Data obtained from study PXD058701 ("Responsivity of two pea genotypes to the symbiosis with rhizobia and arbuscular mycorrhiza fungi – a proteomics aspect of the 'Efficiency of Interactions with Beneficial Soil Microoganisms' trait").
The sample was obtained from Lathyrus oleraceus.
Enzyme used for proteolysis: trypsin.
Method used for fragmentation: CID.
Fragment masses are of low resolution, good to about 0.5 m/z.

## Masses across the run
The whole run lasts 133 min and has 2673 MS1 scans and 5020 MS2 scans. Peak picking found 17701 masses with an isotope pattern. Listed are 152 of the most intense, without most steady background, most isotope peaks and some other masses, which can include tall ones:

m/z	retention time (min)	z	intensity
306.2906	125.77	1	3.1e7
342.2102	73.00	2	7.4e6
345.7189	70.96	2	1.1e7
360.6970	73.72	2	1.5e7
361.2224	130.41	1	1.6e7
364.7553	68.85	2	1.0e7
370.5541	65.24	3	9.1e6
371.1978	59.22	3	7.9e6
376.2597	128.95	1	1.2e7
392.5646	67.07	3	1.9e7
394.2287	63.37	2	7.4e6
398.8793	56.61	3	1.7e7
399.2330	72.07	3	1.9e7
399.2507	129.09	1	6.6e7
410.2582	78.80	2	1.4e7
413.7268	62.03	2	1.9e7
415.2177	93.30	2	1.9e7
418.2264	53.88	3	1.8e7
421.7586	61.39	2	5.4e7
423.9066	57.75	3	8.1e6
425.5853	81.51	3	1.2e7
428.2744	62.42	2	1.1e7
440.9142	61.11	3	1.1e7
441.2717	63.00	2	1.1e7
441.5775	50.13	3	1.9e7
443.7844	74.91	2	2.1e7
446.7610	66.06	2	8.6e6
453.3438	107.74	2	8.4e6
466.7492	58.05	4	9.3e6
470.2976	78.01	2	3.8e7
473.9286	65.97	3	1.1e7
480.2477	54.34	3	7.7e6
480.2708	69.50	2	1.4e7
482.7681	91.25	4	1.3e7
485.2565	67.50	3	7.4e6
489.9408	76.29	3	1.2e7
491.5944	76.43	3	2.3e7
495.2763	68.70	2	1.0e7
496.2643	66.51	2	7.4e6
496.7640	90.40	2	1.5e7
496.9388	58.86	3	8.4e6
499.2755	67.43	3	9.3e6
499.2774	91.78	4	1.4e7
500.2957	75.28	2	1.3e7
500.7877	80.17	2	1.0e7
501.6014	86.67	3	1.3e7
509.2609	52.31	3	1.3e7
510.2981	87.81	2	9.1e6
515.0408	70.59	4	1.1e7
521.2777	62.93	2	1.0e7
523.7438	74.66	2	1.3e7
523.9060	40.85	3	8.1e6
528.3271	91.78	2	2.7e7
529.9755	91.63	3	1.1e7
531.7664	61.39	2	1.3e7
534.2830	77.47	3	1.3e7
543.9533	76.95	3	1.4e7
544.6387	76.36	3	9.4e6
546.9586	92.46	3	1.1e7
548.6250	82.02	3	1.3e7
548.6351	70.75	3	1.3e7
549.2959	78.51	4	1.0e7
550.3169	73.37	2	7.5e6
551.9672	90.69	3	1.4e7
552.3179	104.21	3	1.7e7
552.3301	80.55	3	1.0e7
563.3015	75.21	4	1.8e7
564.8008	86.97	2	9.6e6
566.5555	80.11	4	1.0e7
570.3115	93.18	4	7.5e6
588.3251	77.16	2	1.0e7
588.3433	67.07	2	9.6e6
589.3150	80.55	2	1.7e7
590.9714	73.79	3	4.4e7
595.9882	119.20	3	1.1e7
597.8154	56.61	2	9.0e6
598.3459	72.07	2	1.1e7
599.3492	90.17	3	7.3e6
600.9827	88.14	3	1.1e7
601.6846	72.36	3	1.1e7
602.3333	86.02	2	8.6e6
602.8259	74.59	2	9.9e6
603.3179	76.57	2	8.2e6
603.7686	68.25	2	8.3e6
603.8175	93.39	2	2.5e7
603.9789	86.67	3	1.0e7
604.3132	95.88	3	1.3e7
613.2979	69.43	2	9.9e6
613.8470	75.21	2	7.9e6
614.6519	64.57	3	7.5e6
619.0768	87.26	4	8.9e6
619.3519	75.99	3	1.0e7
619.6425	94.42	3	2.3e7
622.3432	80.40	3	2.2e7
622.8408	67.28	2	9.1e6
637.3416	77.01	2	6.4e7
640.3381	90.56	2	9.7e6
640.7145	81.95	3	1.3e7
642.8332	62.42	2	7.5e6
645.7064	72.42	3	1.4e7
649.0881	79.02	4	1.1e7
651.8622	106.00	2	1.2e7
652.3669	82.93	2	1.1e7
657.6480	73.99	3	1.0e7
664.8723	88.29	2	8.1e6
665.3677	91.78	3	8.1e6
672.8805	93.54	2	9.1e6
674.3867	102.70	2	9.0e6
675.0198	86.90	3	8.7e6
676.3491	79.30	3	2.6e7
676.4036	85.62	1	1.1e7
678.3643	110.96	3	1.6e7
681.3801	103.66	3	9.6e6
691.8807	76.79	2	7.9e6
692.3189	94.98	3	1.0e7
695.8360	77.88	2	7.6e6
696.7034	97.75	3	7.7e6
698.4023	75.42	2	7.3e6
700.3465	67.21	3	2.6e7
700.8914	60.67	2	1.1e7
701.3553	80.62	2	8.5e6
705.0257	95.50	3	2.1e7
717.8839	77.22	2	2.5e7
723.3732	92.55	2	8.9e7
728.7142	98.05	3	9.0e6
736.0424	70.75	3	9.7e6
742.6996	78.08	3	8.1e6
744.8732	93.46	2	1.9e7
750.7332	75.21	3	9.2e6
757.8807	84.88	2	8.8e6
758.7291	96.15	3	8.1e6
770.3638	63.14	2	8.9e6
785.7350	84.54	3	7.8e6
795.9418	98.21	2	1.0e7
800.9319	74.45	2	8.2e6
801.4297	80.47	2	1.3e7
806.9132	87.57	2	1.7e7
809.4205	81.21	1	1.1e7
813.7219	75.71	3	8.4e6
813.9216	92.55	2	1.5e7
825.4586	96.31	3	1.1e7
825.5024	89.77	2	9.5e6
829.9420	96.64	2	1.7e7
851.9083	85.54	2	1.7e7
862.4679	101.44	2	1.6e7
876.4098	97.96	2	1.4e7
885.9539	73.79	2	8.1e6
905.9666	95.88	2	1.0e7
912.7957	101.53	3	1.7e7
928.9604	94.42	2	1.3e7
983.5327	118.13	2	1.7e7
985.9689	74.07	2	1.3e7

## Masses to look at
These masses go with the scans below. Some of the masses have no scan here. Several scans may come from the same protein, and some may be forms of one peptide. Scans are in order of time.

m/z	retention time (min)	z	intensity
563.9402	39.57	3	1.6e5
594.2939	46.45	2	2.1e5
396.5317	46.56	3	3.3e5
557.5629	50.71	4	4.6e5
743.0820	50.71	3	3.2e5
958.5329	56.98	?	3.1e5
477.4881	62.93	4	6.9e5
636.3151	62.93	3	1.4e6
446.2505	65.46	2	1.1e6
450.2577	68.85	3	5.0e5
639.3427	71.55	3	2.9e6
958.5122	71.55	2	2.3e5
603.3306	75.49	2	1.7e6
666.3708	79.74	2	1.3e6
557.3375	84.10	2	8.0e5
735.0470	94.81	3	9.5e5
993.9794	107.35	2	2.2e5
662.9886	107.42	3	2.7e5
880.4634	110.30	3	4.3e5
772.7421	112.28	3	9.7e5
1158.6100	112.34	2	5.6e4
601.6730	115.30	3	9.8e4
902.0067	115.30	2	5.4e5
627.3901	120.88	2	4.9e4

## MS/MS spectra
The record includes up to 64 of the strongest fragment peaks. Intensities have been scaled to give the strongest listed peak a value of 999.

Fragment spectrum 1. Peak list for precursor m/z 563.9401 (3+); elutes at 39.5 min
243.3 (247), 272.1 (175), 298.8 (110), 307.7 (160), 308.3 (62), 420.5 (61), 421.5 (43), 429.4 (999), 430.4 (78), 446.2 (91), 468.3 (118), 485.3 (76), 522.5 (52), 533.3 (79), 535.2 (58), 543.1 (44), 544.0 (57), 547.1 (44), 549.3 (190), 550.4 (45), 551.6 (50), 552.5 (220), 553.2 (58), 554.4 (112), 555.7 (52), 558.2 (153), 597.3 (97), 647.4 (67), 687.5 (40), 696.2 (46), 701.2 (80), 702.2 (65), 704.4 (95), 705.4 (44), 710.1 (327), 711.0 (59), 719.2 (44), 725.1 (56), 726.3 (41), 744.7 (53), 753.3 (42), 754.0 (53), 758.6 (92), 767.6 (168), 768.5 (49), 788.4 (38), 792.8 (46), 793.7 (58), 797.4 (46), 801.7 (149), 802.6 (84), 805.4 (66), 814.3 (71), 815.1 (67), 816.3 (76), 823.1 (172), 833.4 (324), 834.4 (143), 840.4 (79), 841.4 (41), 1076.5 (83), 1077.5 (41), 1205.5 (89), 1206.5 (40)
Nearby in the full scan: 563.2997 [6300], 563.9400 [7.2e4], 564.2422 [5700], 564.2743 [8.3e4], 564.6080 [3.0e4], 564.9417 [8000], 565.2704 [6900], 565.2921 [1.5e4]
Fragment assignments: none
Suggested sequence: unknown

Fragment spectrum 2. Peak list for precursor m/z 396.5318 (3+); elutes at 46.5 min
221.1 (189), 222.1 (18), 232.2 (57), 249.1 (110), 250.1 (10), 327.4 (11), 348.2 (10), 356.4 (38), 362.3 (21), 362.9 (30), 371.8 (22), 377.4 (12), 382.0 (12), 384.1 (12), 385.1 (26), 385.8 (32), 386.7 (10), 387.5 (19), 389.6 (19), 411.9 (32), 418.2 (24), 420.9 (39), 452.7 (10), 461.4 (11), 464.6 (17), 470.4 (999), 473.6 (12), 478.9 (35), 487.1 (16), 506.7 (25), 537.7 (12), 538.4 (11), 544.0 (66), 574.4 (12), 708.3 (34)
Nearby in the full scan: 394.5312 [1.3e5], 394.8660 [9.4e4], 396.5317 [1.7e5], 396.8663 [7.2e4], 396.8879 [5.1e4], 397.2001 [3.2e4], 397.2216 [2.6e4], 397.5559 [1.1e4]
Fragment assignments:
y9 2+: 470.4
a2: 221.1
b2: 249.1
y10 2+: 544.0
y2: 232.2
y8 2+: 420.9
y7 2+: 356.4
b9 2+: 478.9
b7 2+: 385.8
y4: 418.2
Suggested sequence: TFVEHGVADGR
Certainty: 0.99
Runners-up: none
Source protein: monodehydroascorbate reductase (NADH) (KIW84_070820, A0A9D4ZSE2)

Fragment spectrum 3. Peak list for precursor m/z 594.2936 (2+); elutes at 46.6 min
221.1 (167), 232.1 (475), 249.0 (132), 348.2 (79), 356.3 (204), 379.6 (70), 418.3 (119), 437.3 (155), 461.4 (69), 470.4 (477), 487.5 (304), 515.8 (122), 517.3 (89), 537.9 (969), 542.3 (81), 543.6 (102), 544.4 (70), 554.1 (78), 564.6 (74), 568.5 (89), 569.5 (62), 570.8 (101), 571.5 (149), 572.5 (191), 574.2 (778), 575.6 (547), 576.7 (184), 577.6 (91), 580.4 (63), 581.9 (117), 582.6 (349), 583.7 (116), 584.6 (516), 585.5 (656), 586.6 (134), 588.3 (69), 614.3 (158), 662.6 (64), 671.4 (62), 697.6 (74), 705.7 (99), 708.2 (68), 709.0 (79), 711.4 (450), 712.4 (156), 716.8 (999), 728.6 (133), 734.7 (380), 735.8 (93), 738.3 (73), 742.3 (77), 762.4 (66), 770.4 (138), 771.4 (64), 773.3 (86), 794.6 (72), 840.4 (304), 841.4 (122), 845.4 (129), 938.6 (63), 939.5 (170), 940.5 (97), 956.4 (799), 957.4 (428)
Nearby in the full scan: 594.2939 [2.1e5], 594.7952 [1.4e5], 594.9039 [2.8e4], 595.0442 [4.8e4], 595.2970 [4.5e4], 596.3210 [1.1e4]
Same neutral mass as scan 2, at another charge and at about the same time. Recurring here: scan 2's b2, y2, y4, y7 2+ and y9 2+.
Fragment assignments:
b9: 956.4
y6: 574.2
p-H2O 2+: 585.5
y9 2+: 470.4
y2: 232.1
y7: 711.4
b9 isotope: 957.4
y8: 840.4
y7 2+: 356.3
y9: 939.5
a2: 221.1
b5: 614.3
y7 isotope: 712.4
b7: 770.4
b2: 249.0
y4: 418.3
y9 isotope: 940.5
y5: 517.3
b3: 348.2
b7 isotope: 771.4
b9-H2O: 938.6
b6: 671.4
Suggested sequence: TFVEHGVADGR
Certainty: 0.99
Runners-up: none
Source protein: monodehydroascorbate reductase (NADH) (KIW84_070820, A0A9D4ZSE2)

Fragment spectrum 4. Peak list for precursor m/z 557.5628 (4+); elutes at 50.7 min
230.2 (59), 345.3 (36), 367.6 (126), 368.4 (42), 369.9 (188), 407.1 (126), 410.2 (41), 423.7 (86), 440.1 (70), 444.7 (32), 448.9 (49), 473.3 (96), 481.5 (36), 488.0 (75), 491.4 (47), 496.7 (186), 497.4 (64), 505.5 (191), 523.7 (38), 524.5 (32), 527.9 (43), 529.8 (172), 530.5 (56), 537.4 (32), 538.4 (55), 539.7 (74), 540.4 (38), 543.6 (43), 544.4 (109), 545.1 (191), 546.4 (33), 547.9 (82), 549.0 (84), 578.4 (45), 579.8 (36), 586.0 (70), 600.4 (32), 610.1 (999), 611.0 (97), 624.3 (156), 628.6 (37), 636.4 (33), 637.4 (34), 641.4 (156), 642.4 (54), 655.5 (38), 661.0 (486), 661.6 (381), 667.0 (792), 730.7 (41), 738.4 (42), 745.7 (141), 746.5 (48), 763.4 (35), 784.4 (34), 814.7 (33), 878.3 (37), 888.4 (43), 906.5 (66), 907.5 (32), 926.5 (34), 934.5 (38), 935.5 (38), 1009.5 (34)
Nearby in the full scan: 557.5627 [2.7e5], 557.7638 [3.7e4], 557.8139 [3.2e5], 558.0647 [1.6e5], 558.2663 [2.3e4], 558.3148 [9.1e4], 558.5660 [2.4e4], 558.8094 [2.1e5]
Fragment assignments:
y12 2+: 610.1
b12 2+: 661.6
b10-H2O 2+: 545.1
b9 2+: 505.5
y7 2+: 369.9
b15 3+: 529.8
y6: 641.4
y18 3+ or y6-NH3: 624.3
b14 2+: 745.7
y12 3+: 407.1
y5: 544.4
y4: 473.3
y9: 906.5
b2: 230.2
y6 isotope: 642.4
y7: 738.4
y14 2+: 730.7
y3: 345.3
b9: 1009.5
y16 2+: 814.7
b5: 600.4
y9 isotope: 907.5
Suggested sequence: TQQNKPAQLPSKPAPPAQAVR
Certainty: 0.99
Runners-up: none
Source protein: Hyaluronan/mRNA-binding protein domain-containing protein (KIW84_033284, A0A9D4XWH1)

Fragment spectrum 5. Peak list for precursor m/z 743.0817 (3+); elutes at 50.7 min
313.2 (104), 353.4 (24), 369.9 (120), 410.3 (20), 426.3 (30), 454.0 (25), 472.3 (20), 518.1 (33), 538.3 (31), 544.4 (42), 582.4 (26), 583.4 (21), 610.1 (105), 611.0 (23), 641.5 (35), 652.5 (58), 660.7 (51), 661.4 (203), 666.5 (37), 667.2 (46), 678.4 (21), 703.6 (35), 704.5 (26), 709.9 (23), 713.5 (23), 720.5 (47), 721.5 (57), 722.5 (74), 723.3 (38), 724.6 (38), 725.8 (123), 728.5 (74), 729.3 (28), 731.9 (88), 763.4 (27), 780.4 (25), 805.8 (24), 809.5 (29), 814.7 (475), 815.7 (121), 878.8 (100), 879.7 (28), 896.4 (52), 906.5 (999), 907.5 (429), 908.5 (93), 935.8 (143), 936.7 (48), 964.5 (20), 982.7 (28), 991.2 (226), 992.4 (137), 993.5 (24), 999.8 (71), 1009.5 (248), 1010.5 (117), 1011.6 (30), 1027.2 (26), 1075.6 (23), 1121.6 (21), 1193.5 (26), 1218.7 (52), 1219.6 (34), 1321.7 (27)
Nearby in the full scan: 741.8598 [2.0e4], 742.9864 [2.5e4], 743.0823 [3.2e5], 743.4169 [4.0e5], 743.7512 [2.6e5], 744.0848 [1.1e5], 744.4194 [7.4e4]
The same neutral mass as scan 4, at another charge and at about the same time. Shared peaks include scan 4's b9, b12 2+, y5, y6, y7 2+, y9, y12 2+ and y16 2+.
Fragment assignments:
y9: 906.5
y16 2+: 814.7
y9 isotope: 907.5
b9: 1009.5
b12 2+: 661.4
y18 2+: 935.8
y7 2+: 369.9
b9 isotope: 1010.5
y12 2+: 610.1
y17 2+: 878.8
y19 2+: 999.8
b8: 896.4
y12: 1218.7
y7-H2O: 720.5
y5: 544.4
y13 2+: 666.5
y6: 641.5
y12 isotope: 1219.6
y10 2+: 518.1
y8: 809.5
b12: 1321.7
b11: 1193.5
b20 2+: 1027.2
b13 2+: 709.9
y11: 1121.6
b4: 472.3
Suggested sequence: TQQNKPAQLPSKPAPPAQAVR
Certainty: 0.99
Runners-up: none
Source protein: Hyaluronan/mRNA-binding protein domain-containing protein (KIW84_033284, A0A9D4XWH1)

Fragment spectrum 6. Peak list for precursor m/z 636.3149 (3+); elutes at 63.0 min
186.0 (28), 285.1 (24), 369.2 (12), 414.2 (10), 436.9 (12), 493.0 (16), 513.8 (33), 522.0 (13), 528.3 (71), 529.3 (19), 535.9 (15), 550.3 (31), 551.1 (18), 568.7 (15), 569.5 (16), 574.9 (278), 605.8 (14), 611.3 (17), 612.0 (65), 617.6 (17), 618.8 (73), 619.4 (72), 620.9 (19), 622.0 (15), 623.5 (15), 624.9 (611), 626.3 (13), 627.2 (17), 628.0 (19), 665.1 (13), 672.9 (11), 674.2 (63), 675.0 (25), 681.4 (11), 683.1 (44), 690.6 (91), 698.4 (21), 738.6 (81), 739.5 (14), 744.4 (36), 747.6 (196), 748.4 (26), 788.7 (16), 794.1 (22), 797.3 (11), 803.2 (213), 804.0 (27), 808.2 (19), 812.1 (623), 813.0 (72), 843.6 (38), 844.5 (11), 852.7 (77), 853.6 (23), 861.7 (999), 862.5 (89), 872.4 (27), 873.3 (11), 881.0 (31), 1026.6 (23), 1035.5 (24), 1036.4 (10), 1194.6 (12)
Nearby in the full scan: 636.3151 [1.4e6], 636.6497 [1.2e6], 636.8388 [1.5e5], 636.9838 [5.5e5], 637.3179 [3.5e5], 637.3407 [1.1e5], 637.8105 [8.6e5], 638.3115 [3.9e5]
Fragment assignments:
y15 2+: 861.7
y14 2+: 812.1
y15 3+: 574.9
y14-H2O 2+: 803.2
y13 2+: 747.6
b13 2+: 690.6
y13-H2O 2+: 738.6
y11 2+: 618.8
y4: 528.3
y12 2+: 683.1
y6: 744.4
y10 2+: 550.3
b16 2+: 881.0
b2: 186.0
y7: 872.4
b3: 285.1
b10: 1035.5
y4 isotope: 529.3
y7 isotope: 873.3
b10 isotope: 1036.4
Suggested sequence: GQVEEQHGGIKTDSFFK
Certainty: 0.99
Runners-up: none
Source protein: Monodehydroascorbate reductase (Q40977)

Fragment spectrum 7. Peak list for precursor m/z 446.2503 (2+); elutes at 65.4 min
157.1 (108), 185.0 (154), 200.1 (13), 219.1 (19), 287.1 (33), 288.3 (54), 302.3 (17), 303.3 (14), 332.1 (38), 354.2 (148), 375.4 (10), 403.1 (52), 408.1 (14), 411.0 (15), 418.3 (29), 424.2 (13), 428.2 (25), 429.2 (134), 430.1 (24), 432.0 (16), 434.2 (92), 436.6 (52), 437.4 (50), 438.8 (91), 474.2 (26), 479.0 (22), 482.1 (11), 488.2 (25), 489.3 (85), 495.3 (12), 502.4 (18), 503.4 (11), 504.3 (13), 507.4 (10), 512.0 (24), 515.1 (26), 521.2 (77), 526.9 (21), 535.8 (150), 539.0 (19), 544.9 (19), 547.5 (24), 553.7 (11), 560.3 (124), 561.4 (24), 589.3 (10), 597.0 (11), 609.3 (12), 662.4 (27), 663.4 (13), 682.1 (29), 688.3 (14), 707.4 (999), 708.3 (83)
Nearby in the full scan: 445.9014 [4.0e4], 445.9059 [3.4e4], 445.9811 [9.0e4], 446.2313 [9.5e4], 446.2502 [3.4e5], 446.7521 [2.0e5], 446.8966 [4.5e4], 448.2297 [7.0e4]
Fragment assignments:
y7: 707.4
b2: 185.0
y7 2+: 354.2
y6: 560.3
a2: 157.1
y5: 489.3
y7 isotope: 708.3
b4: 403.1
p-H2O 2+: 437.4
b3: 332.1
y4: 418.3
b5: 474.2
y6 isotope: 561.4
Suggested sequence: AIFAADVGK
Certainty: 0.99
Runners-up: none
Source protein: Monodehydroascorbate reductase (Q40977)

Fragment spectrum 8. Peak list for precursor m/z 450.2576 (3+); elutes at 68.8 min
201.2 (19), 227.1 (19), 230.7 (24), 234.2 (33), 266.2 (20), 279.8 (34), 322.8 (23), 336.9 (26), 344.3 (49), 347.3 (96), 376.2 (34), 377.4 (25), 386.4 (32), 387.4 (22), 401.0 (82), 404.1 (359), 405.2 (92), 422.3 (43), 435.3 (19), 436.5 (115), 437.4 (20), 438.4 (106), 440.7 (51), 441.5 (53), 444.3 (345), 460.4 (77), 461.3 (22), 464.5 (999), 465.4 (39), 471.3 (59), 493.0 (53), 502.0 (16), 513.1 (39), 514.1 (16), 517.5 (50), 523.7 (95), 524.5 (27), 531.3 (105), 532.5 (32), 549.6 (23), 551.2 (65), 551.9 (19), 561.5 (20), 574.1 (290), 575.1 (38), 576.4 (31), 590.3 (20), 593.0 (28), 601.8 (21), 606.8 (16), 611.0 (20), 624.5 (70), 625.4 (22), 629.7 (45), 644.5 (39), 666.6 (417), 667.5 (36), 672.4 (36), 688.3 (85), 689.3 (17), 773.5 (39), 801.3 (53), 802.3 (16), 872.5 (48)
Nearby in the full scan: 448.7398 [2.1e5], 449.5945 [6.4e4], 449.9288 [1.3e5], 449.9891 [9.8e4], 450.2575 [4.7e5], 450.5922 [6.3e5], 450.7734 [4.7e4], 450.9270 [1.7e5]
Fragment assignments:
y9 2+: 464.5
b4-H2O: 404.1
p-H2O 3+: 444.3
b9-H2O 2+: 436.5
y5: 531.3
y3: 347.3
y10-H2O 2+: 523.7
b4-H2O isotope: 405.2
b7-NH3: 688.3
b8-H2O 2+: 401.0
y4: 460.4
b4: 422.3
y7: 773.5
y6: 644.5
y2: 234.2
y5 isotope: 532.5
b6: 576.4
y6 2+: 322.8
y4 isotope: 461.3
b7-NH3 isotope: 689.3
Suggested sequence: QGVHPGELAIISK
Certainty: 0.99
Runners-up: none
Source protein: Monodehydroascorbate reductase (Q40977)

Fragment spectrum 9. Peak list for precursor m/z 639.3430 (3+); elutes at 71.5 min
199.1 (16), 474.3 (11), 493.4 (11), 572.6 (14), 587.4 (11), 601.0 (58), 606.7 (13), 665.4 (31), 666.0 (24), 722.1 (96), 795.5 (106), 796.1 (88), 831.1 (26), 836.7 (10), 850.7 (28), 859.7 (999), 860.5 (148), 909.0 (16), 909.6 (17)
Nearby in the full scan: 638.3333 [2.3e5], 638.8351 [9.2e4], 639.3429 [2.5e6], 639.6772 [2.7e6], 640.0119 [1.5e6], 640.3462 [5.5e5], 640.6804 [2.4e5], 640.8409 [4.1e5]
Fragment assignments:
y17 2+: 859.7
y15 2+: 795.5
y14 2+: 722.1
y12 2+: 601.0
y13 2+: 665.4
y16 2+: 831.1
b2: 199.1
b6: 587.4
Suggested sequence: VVGAFLEGGTPDENKAIAK
Certainty: 0.99
Runners-up: none
Source protein: Monodehydroascorbate reductase (Q40977)

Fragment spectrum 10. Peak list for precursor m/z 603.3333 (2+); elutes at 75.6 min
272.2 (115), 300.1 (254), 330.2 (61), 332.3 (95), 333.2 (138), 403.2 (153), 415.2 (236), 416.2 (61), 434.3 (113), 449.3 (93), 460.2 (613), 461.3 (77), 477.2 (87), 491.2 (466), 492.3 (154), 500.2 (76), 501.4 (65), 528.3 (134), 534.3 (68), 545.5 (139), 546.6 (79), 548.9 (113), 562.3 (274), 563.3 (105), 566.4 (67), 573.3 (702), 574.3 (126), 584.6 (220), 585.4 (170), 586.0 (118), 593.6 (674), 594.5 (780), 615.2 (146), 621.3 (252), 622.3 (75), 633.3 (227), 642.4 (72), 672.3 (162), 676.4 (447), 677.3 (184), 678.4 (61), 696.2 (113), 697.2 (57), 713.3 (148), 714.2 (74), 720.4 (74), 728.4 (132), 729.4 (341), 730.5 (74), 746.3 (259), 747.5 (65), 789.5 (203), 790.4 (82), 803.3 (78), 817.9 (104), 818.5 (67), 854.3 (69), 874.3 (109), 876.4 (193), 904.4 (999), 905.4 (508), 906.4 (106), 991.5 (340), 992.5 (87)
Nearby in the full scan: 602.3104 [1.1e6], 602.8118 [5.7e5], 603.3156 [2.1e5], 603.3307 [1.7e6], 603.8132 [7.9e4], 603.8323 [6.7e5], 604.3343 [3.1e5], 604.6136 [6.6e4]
Fragment assignments:
p-H2O 2+: 594.5
y6: 573.3
y5: 460.2
y8: 729.4
y10: 991.5
b7: 746.3
b6: 633.3
y9: 876.4
y7: 672.3
y4: 403.2
b6-H2O: 615.2
b7-H2O: 728.4
y6 isotope: 574.3
b9: 874.3
a4: 449.3
b4: 477.2
y10 isotope: 992.5
b8: 803.3
y5 isotope: 461.3
y8 isotope: 730.5
b5: 534.3
b3: 330.2
Suggested sequence: LTDFGVIGANAK
Certainty: 0.99
Runners-up: none
Source protein: Monodehydroascorbate reductase (Q40977)

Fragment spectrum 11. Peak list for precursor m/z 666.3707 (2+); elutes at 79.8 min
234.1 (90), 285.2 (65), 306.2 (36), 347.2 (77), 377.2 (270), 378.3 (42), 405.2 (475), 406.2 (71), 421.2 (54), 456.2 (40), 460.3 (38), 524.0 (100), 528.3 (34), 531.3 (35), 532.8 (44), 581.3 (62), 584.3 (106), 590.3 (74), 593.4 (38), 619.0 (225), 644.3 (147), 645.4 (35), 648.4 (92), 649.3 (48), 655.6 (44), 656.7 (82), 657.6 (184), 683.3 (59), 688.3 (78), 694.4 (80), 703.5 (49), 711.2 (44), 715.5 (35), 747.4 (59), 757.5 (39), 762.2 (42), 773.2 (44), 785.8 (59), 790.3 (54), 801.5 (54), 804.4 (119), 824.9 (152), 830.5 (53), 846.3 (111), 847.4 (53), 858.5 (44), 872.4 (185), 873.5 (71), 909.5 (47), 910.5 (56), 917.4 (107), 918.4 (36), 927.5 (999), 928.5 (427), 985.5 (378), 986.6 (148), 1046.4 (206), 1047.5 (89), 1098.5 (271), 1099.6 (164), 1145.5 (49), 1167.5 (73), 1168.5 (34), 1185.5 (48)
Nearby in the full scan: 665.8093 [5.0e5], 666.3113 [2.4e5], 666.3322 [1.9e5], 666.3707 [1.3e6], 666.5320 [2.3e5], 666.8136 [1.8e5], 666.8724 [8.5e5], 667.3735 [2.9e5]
Against scan 8, the neutral mass is about 17.02 Da lighter. Recurring here: scan 8's y2, y3, y4, y5 and y6. Moved by the same mass: scan 8's b4 to 405.2.
Fragment assignments:
y9: 927.5
b4: 405.2
y9 isotope: 928.5
b10: 985.5
b11: 1098.5
a4: 377.2
b9: 872.4
p-H2O 2+: 657.6
b11 isotope: 1099.6
b10 isotope: 986.6
y6: 644.3
y10-H2O 2+: 524.0
y2: 234.1
b7: 688.3
y3: 347.2
b12-H2O: 1167.5
b4 isotope: 406.2
b9 isotope: 873.5
y9-NH3: 910.5
b8: 801.5
y8: 830.5
b12: 1185.5
y9-H2O: 909.5
y10 2+: 532.8
y4: 460.3
y5: 531.3
y6 isotope: 645.4
Suggested sequence: (pyro)-QGVHPGELAIISK
Certainty: 0.99
Runners-up: none
Source protein: Monodehydroascorbate reductase (Q40977)

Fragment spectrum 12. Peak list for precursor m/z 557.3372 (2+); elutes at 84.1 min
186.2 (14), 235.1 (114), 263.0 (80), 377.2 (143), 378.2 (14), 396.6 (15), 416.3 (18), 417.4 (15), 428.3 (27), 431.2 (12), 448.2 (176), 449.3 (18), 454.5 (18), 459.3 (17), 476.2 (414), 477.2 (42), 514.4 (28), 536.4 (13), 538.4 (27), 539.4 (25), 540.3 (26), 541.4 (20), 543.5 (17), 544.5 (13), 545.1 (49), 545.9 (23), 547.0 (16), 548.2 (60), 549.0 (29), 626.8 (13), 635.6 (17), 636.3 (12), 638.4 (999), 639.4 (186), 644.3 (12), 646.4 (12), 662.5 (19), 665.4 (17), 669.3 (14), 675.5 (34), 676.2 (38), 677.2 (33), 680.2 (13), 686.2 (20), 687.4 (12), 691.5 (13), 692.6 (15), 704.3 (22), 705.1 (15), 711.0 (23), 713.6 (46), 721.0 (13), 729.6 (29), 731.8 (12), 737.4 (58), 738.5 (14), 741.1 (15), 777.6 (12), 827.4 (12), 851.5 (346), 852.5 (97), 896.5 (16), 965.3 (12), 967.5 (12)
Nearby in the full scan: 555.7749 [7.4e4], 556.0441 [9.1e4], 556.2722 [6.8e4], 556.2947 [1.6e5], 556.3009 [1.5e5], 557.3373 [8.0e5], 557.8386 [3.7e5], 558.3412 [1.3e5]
Fragment assignments:
y6: 638.4
b4: 476.2
y8: 851.5
y6 isotope: 639.4
a4: 448.2
b3: 377.2
a2: 235.1
y8 isotope: 852.5
b2: 263.0
p-H2O 2+: 548.2
y7: 737.4
b4 isotope: 477.2
y4: 428.3
b6: 686.2
y7 isotope: 738.5
b3 isotope: 378.2
Suggested sequence: YVNVPLPIAK
Certainty: 0.99
Runners-up: none
Source protein: NAD-dependent epimerase/dehydratase domain-containing protein (KIW84_061756, A0A9D4W523)

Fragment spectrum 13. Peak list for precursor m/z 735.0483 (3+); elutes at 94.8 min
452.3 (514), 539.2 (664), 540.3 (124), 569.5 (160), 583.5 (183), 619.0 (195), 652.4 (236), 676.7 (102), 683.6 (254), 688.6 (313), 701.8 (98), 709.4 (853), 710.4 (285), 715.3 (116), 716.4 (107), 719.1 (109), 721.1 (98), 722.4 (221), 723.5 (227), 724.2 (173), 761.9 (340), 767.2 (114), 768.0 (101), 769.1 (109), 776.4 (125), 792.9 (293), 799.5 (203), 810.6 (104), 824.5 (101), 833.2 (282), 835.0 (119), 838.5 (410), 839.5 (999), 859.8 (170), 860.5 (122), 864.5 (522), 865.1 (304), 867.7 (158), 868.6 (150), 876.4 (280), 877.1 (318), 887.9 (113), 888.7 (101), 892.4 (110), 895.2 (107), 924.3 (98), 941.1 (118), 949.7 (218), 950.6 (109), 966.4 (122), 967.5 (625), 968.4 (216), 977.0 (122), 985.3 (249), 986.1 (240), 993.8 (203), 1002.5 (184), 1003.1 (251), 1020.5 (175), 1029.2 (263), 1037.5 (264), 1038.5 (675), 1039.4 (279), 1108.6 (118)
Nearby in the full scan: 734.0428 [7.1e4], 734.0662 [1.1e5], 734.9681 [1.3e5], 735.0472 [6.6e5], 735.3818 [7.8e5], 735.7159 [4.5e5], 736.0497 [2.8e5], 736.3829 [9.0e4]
Fragment assignments:
y7: 709.4
y10: 1038.5
y5: 539.2
y9: 967.5
y4: 452.3
y8: 838.5
y7 isotope: 710.4
b16 2+: 833.2
b17 2+: 876.4
y10 isotope: 1039.4
b20 2+: 1029.2
b13 2+: 683.6
y6: 652.4
y9 isotope: 968.4
b12 2+: 619.0
y19 2+: 1002.5
b11 2+: 583.5
b15 2+: 776.4
y5 isotope: 540.3
Suggested sequence: AKPAVEDVNQLAEEGLSFASK
Certainty: 0.99
Runners-up: none
Source protein: Monodehydroascorbate reductase (Q40977)

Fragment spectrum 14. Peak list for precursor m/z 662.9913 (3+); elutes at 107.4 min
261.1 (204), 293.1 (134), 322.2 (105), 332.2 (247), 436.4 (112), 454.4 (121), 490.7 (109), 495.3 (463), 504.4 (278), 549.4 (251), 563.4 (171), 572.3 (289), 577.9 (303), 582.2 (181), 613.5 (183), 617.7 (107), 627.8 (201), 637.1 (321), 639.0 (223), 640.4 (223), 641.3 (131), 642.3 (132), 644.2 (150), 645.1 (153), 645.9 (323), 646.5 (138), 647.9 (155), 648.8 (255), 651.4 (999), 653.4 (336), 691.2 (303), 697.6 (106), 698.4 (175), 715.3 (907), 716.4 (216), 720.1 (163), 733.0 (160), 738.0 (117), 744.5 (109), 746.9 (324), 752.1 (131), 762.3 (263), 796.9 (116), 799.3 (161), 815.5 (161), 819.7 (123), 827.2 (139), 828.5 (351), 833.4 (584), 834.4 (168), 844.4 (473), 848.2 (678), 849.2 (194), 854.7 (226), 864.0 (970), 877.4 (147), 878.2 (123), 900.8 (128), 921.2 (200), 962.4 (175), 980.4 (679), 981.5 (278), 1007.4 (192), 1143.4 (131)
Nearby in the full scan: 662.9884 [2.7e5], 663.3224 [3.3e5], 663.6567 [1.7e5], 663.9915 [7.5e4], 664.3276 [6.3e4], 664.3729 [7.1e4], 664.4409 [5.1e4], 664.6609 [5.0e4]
Fragment assignments:
y15 2+ or b15 2+: 864.0
y6: 715.3
b9: 980.4
b8: 833.4
y7: 844.4
y4: 495.3
b14 2+: 828.5
b13 2+: 746.9
b11 2+: 637.1
y9 2+: 577.9
b6: 691.2
b10 2+: 572.3
y8 2+: 504.4
b9 isotope: 981.5
b7: 762.3
y11 2+: 648.8
y3: 332.2
y6 isotope: 716.4
y2 or b2: 261.1
b16 2+: 921.2
y8: 1007.4
y10 2+: 613.5
b10-H2O 2+: 563.4
b8 isotope: 834.4
b10: 1143.4
b13-H2O 2+: 738.0
b9 2+: 490.7
Suggested sequence: LFTSEIAAFYEGYYANK
Certainty: 0.99
Runners-up: none
Source protein: Monodehydroascorbate reductase (Q40977)

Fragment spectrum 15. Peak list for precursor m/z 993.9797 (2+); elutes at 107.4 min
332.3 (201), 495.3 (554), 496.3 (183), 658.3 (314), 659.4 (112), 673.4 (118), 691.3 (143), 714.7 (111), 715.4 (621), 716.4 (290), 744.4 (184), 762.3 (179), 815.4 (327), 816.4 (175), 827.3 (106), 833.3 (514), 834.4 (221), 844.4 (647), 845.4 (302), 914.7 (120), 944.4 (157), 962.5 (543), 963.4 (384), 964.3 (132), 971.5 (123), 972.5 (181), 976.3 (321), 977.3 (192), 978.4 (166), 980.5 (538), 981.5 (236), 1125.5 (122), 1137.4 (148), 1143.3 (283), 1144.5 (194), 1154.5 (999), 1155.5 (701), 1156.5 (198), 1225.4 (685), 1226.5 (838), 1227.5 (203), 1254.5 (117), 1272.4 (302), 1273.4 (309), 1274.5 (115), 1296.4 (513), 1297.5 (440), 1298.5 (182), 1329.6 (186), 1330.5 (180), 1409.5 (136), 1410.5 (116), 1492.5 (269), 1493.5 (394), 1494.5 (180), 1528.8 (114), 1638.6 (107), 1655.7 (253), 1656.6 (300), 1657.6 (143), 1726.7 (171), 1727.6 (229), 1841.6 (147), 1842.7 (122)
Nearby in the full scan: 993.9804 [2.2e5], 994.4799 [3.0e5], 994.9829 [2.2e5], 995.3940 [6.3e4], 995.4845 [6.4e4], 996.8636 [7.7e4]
Same neutral mass as scan 14, in a different charge state and at about the same time. Shared peaks include scan 14's b6, b7, b8, b9, y3, y4, y6 and y7.
Fragment assignments:
y9: 1154.5
y9 isotope: 1155.5
y10: 1225.4
y7: 844.4
y6: 715.4
y4: 495.3
b9-H2O: 962.5
b9: 980.5
b8: 833.3
y11: 1296.4
y11 isotope: 1297.5
b9-H2O isotope: 963.4
b8-H2O: 815.4
y5: 658.3
y7 isotope: 845.4
b11: 1272.4
b14 isotope: 1656.6
y6 isotope: 716.4
b13: 1492.5
b14: 1655.7
b9 isotope: 981.5
b8 isotope: 834.4
y3: 332.3
b12: 1329.6
b7-H2O: 744.4
y4 isotope: 496.3
b12 isotope: 1330.5
b7: 762.3
b8-H2O isotope: 816.4
y15 or b15: 1726.7
y9-NH3: 1137.4
b6: 691.3
y12: 1409.5
b10-H2O: 1125.5
b6-H2O: 673.4
b11-H2O: 1254.5
y12 isotope: 1410.5
y5 isotope: 659.4
y7-NH3: 827.3
Suggested sequence: LFTSEIAAFYEGYYANK
Certainty: 0.99
Runners-up: none
Source protein: Monodehydroascorbate reductase (Q40977)

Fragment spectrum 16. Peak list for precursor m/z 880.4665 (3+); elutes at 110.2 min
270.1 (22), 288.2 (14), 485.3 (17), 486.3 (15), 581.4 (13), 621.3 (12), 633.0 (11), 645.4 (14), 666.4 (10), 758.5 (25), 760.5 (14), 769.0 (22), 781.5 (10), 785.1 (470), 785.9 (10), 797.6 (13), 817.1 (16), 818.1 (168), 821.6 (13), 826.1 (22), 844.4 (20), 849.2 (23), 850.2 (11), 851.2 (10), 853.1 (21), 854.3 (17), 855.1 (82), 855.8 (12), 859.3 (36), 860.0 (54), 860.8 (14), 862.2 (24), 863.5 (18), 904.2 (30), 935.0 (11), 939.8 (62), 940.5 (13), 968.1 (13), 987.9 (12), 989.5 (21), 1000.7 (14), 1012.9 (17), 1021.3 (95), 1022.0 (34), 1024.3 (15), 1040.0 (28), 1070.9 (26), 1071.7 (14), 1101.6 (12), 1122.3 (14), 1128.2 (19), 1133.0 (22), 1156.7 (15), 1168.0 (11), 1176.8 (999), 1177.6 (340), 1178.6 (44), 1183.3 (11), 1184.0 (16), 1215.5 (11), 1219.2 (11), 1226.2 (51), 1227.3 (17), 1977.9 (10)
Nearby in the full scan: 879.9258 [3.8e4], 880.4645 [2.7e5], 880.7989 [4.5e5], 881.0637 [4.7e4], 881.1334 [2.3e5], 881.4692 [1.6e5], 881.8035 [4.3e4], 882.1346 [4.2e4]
Fragment assignments:
y21 2+: 1176.8
y21 3+: 785.1
y22 3+: 818.1
y18 2+: 1021.3
y17 2+: 939.8
y22 2+: 1226.2
y16 2+: 904.2
y19 2+: 1070.9
y14 2+: 826.1
b3-H2O: 270.1
b10: 989.5
Suggested sequence: TSVPDVYAVGDVATFPLKLYNDVR
Certainty: 0.99
Runners-up: none
Source protein: Monodehydroascorbate reductase (Q40977)

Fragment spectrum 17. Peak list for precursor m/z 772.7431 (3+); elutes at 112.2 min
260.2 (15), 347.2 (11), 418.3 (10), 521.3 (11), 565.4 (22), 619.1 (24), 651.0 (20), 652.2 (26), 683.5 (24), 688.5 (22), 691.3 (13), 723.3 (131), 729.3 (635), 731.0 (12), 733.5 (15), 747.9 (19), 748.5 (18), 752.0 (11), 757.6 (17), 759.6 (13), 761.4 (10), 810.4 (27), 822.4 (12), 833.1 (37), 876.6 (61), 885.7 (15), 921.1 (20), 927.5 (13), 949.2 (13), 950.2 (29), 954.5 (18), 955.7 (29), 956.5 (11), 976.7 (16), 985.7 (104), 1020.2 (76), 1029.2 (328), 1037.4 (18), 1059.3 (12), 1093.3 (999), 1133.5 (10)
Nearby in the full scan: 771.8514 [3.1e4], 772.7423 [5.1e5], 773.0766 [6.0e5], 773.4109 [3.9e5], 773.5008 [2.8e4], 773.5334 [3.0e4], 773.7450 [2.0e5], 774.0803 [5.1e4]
Against scan 13, the neutral mass is about 113.08 Da heavier. The peaks in common include scan 13's b12 2+, b16 2+, b17 2+ and b20 2+. Shifted by that mass: that scan's y4 to 565.4 (y5 here), y5 to 652.2 (y6 here).
Fragment assignments:
b21 2+: 1093.3
b21 3+: 729.3
b20 2+: 1029.2
b21-H2O 3+: 723.3
b19 2+: 985.7
b20-H2O 2+: 1020.2
b17 2+: 876.6
b16 2+: 833.1
b18 2+: 950.2
b8: 810.4
y6: 652.2
b12 2+: 619.1
y5: 565.4
Suggested sequence: AKPAVEDVNQLAEEGLSFASKI
Certainty: 0.99
Runners-up: none
Source protein: Monodehydroascorbate reductase (Q40977)

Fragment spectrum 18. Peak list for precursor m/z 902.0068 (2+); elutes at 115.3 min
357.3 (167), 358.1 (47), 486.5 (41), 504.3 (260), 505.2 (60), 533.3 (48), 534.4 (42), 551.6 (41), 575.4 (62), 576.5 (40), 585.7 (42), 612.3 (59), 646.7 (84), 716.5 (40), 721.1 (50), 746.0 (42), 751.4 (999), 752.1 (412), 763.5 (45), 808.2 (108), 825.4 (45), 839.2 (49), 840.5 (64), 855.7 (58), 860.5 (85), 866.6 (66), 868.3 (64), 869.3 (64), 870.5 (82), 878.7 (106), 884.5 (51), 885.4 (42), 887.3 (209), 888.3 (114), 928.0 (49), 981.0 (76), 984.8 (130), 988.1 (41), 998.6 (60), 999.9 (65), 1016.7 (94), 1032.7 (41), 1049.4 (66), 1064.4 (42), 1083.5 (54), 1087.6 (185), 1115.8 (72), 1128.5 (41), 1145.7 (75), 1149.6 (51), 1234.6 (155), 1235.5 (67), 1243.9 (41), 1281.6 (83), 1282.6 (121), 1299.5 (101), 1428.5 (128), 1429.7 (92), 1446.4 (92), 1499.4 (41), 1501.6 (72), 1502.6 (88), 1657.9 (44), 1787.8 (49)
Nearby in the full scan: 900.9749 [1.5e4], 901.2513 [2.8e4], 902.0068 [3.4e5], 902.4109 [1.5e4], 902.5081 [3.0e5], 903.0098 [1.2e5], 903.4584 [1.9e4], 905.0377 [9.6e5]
Fragment assignments:
y15 2+: 751.4
y4: 504.3
y11: 1087.6
y3: 357.3
y12: 1234.6
y16 2+: 808.2
b14: 1299.5
y10: 1016.7
y8: 860.5
b14-H2O: 1281.6
y15: 1501.6
y12 isotope: 1235.5
b9-H2O: 868.3
y5: 575.4
y4 isotope: 505.2
y10-H2O: 998.6
y3 isotope: 358.1
b7: 716.5
Suggested sequence: TSIPGIFAVGDVAAFPLK
Certainty: 0.99
Runners-up: none
Source protein: monodehydroascorbate reductase (NADH) (KIW84_070820, A0A9D4ZSE2)

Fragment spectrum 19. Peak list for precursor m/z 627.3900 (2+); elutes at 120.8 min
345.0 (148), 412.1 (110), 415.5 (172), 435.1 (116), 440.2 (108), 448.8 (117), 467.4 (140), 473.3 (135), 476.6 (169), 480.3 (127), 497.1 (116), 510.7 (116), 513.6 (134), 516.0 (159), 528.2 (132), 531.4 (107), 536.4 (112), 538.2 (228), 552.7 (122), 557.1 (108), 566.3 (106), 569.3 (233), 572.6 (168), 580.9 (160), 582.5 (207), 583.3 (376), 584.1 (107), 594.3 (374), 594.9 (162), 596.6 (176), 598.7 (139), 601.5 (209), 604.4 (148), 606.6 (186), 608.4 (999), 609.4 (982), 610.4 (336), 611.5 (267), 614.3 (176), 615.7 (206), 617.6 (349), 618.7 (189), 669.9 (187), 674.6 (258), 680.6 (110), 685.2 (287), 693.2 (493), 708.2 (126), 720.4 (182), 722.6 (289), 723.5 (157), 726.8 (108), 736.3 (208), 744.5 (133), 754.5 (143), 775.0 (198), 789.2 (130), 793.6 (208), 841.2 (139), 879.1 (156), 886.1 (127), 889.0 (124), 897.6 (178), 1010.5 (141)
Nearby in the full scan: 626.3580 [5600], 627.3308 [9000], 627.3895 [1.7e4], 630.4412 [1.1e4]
Fragment assignments: none
Suggested sequence: no confident match

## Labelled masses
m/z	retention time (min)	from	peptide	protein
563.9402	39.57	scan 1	not assigned	-
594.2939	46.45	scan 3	TFVEHGVADGR	monodehydroascorbate reductase (NADH) (A0A9D4ZSE2)
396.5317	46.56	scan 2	TFVEHGVADGR	monodehydroascorbate reductase (NADH) (A0A9D4ZSE2)
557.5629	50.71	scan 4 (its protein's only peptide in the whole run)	TQQNKPAQLPSKPAPPAQAVR	Hyaluronan/mRNA-binding protein domain-containing protein (A0A9D4XWH1) (rests on one peptide)
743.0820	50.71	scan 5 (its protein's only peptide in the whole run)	TQQNKPAQLPSKPAPPAQAVR	Hyaluronan/mRNA-binding protein domain-containing protein (A0A9D4XWH1) (rests on one peptide)
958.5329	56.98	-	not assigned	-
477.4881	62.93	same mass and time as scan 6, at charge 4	GQVEEQHGGIKTDSFFK	Monodehydroascorbate reductase (Q40977)
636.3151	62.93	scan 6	GQVEEQHGGIKTDSFFK	Monodehydroascorbate reductase (Q40977)
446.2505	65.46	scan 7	AIFAADVGK	Monodehydroascorbate reductase (Q40977)
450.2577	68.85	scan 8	QGVHPGELAIISK	Monodehydroascorbate reductase (Q40977)
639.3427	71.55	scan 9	VVGAFLEGGTPDENKAIAK	Monodehydroascorbate reductase (Q40977)
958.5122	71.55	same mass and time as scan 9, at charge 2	VVGAFLEGGTPDENKAIAK	Monodehydroascorbate reductase (Q40977)
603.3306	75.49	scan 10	LTDFGVIGANAK	Monodehydroascorbate reductase (Q40977)
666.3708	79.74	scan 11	(pyro)-QGVHPGELAIISK	Monodehydroascorbate reductase (Q40977)
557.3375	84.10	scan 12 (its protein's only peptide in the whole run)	YVNVPLPIAK	NAD-dependent epimerase/dehydratase domain-containing protein (A0A9D4W523) (rests on one peptide)
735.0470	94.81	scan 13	AKPAVEDVNQLAEEGLSFASK	Monodehydroascorbate reductase (Q40977)
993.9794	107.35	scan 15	LFTSEIAAFYEGYYANK	Monodehydroascorbate reductase (Q40977)
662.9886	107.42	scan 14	LFTSEIAAFYEGYYANK	Monodehydroascorbate reductase (Q40977)
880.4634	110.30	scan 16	TSVPDVYAVGDVATFPLKLYNDVR	Monodehydroascorbate reductase (Q40977)
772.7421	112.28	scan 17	AKPAVEDVNQLAEEGLSFASKI	Monodehydroascorbate reductase (Q40977)
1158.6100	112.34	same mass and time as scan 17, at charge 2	AKPAVEDVNQLAEEGLSFASKI	Monodehydroascorbate reductase (Q40977)
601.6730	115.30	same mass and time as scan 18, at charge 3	TSIPGIFAVGDVAAFPLK	monodehydroascorbate reductase (NADH) (A0A9D4ZSE2)
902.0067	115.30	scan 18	TSIPGIFAVGDVAAFPLK	monodehydroascorbate reductase (NADH) (A0A9D4ZSE2)
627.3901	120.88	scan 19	not assigned	-

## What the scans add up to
- Scans 2, 3 and 18: 2 peptides of monodehydroascorbate reductase (NADH) (KIW84_070820, A0A9D4ZSE2). These scans cover residues 72-82 and 337-354 of its 491 residues.
- Scans 6, 7, 8, 9, 10, 11, 13, 14, 15, 16 and 17: 9 peptides of Monodehydroascorbate reductase (Q40977). These scans cover residues 26-38, 128-139, 201-217, 269-309, 327-335, 390-408 and 412-433 of its 433 residues.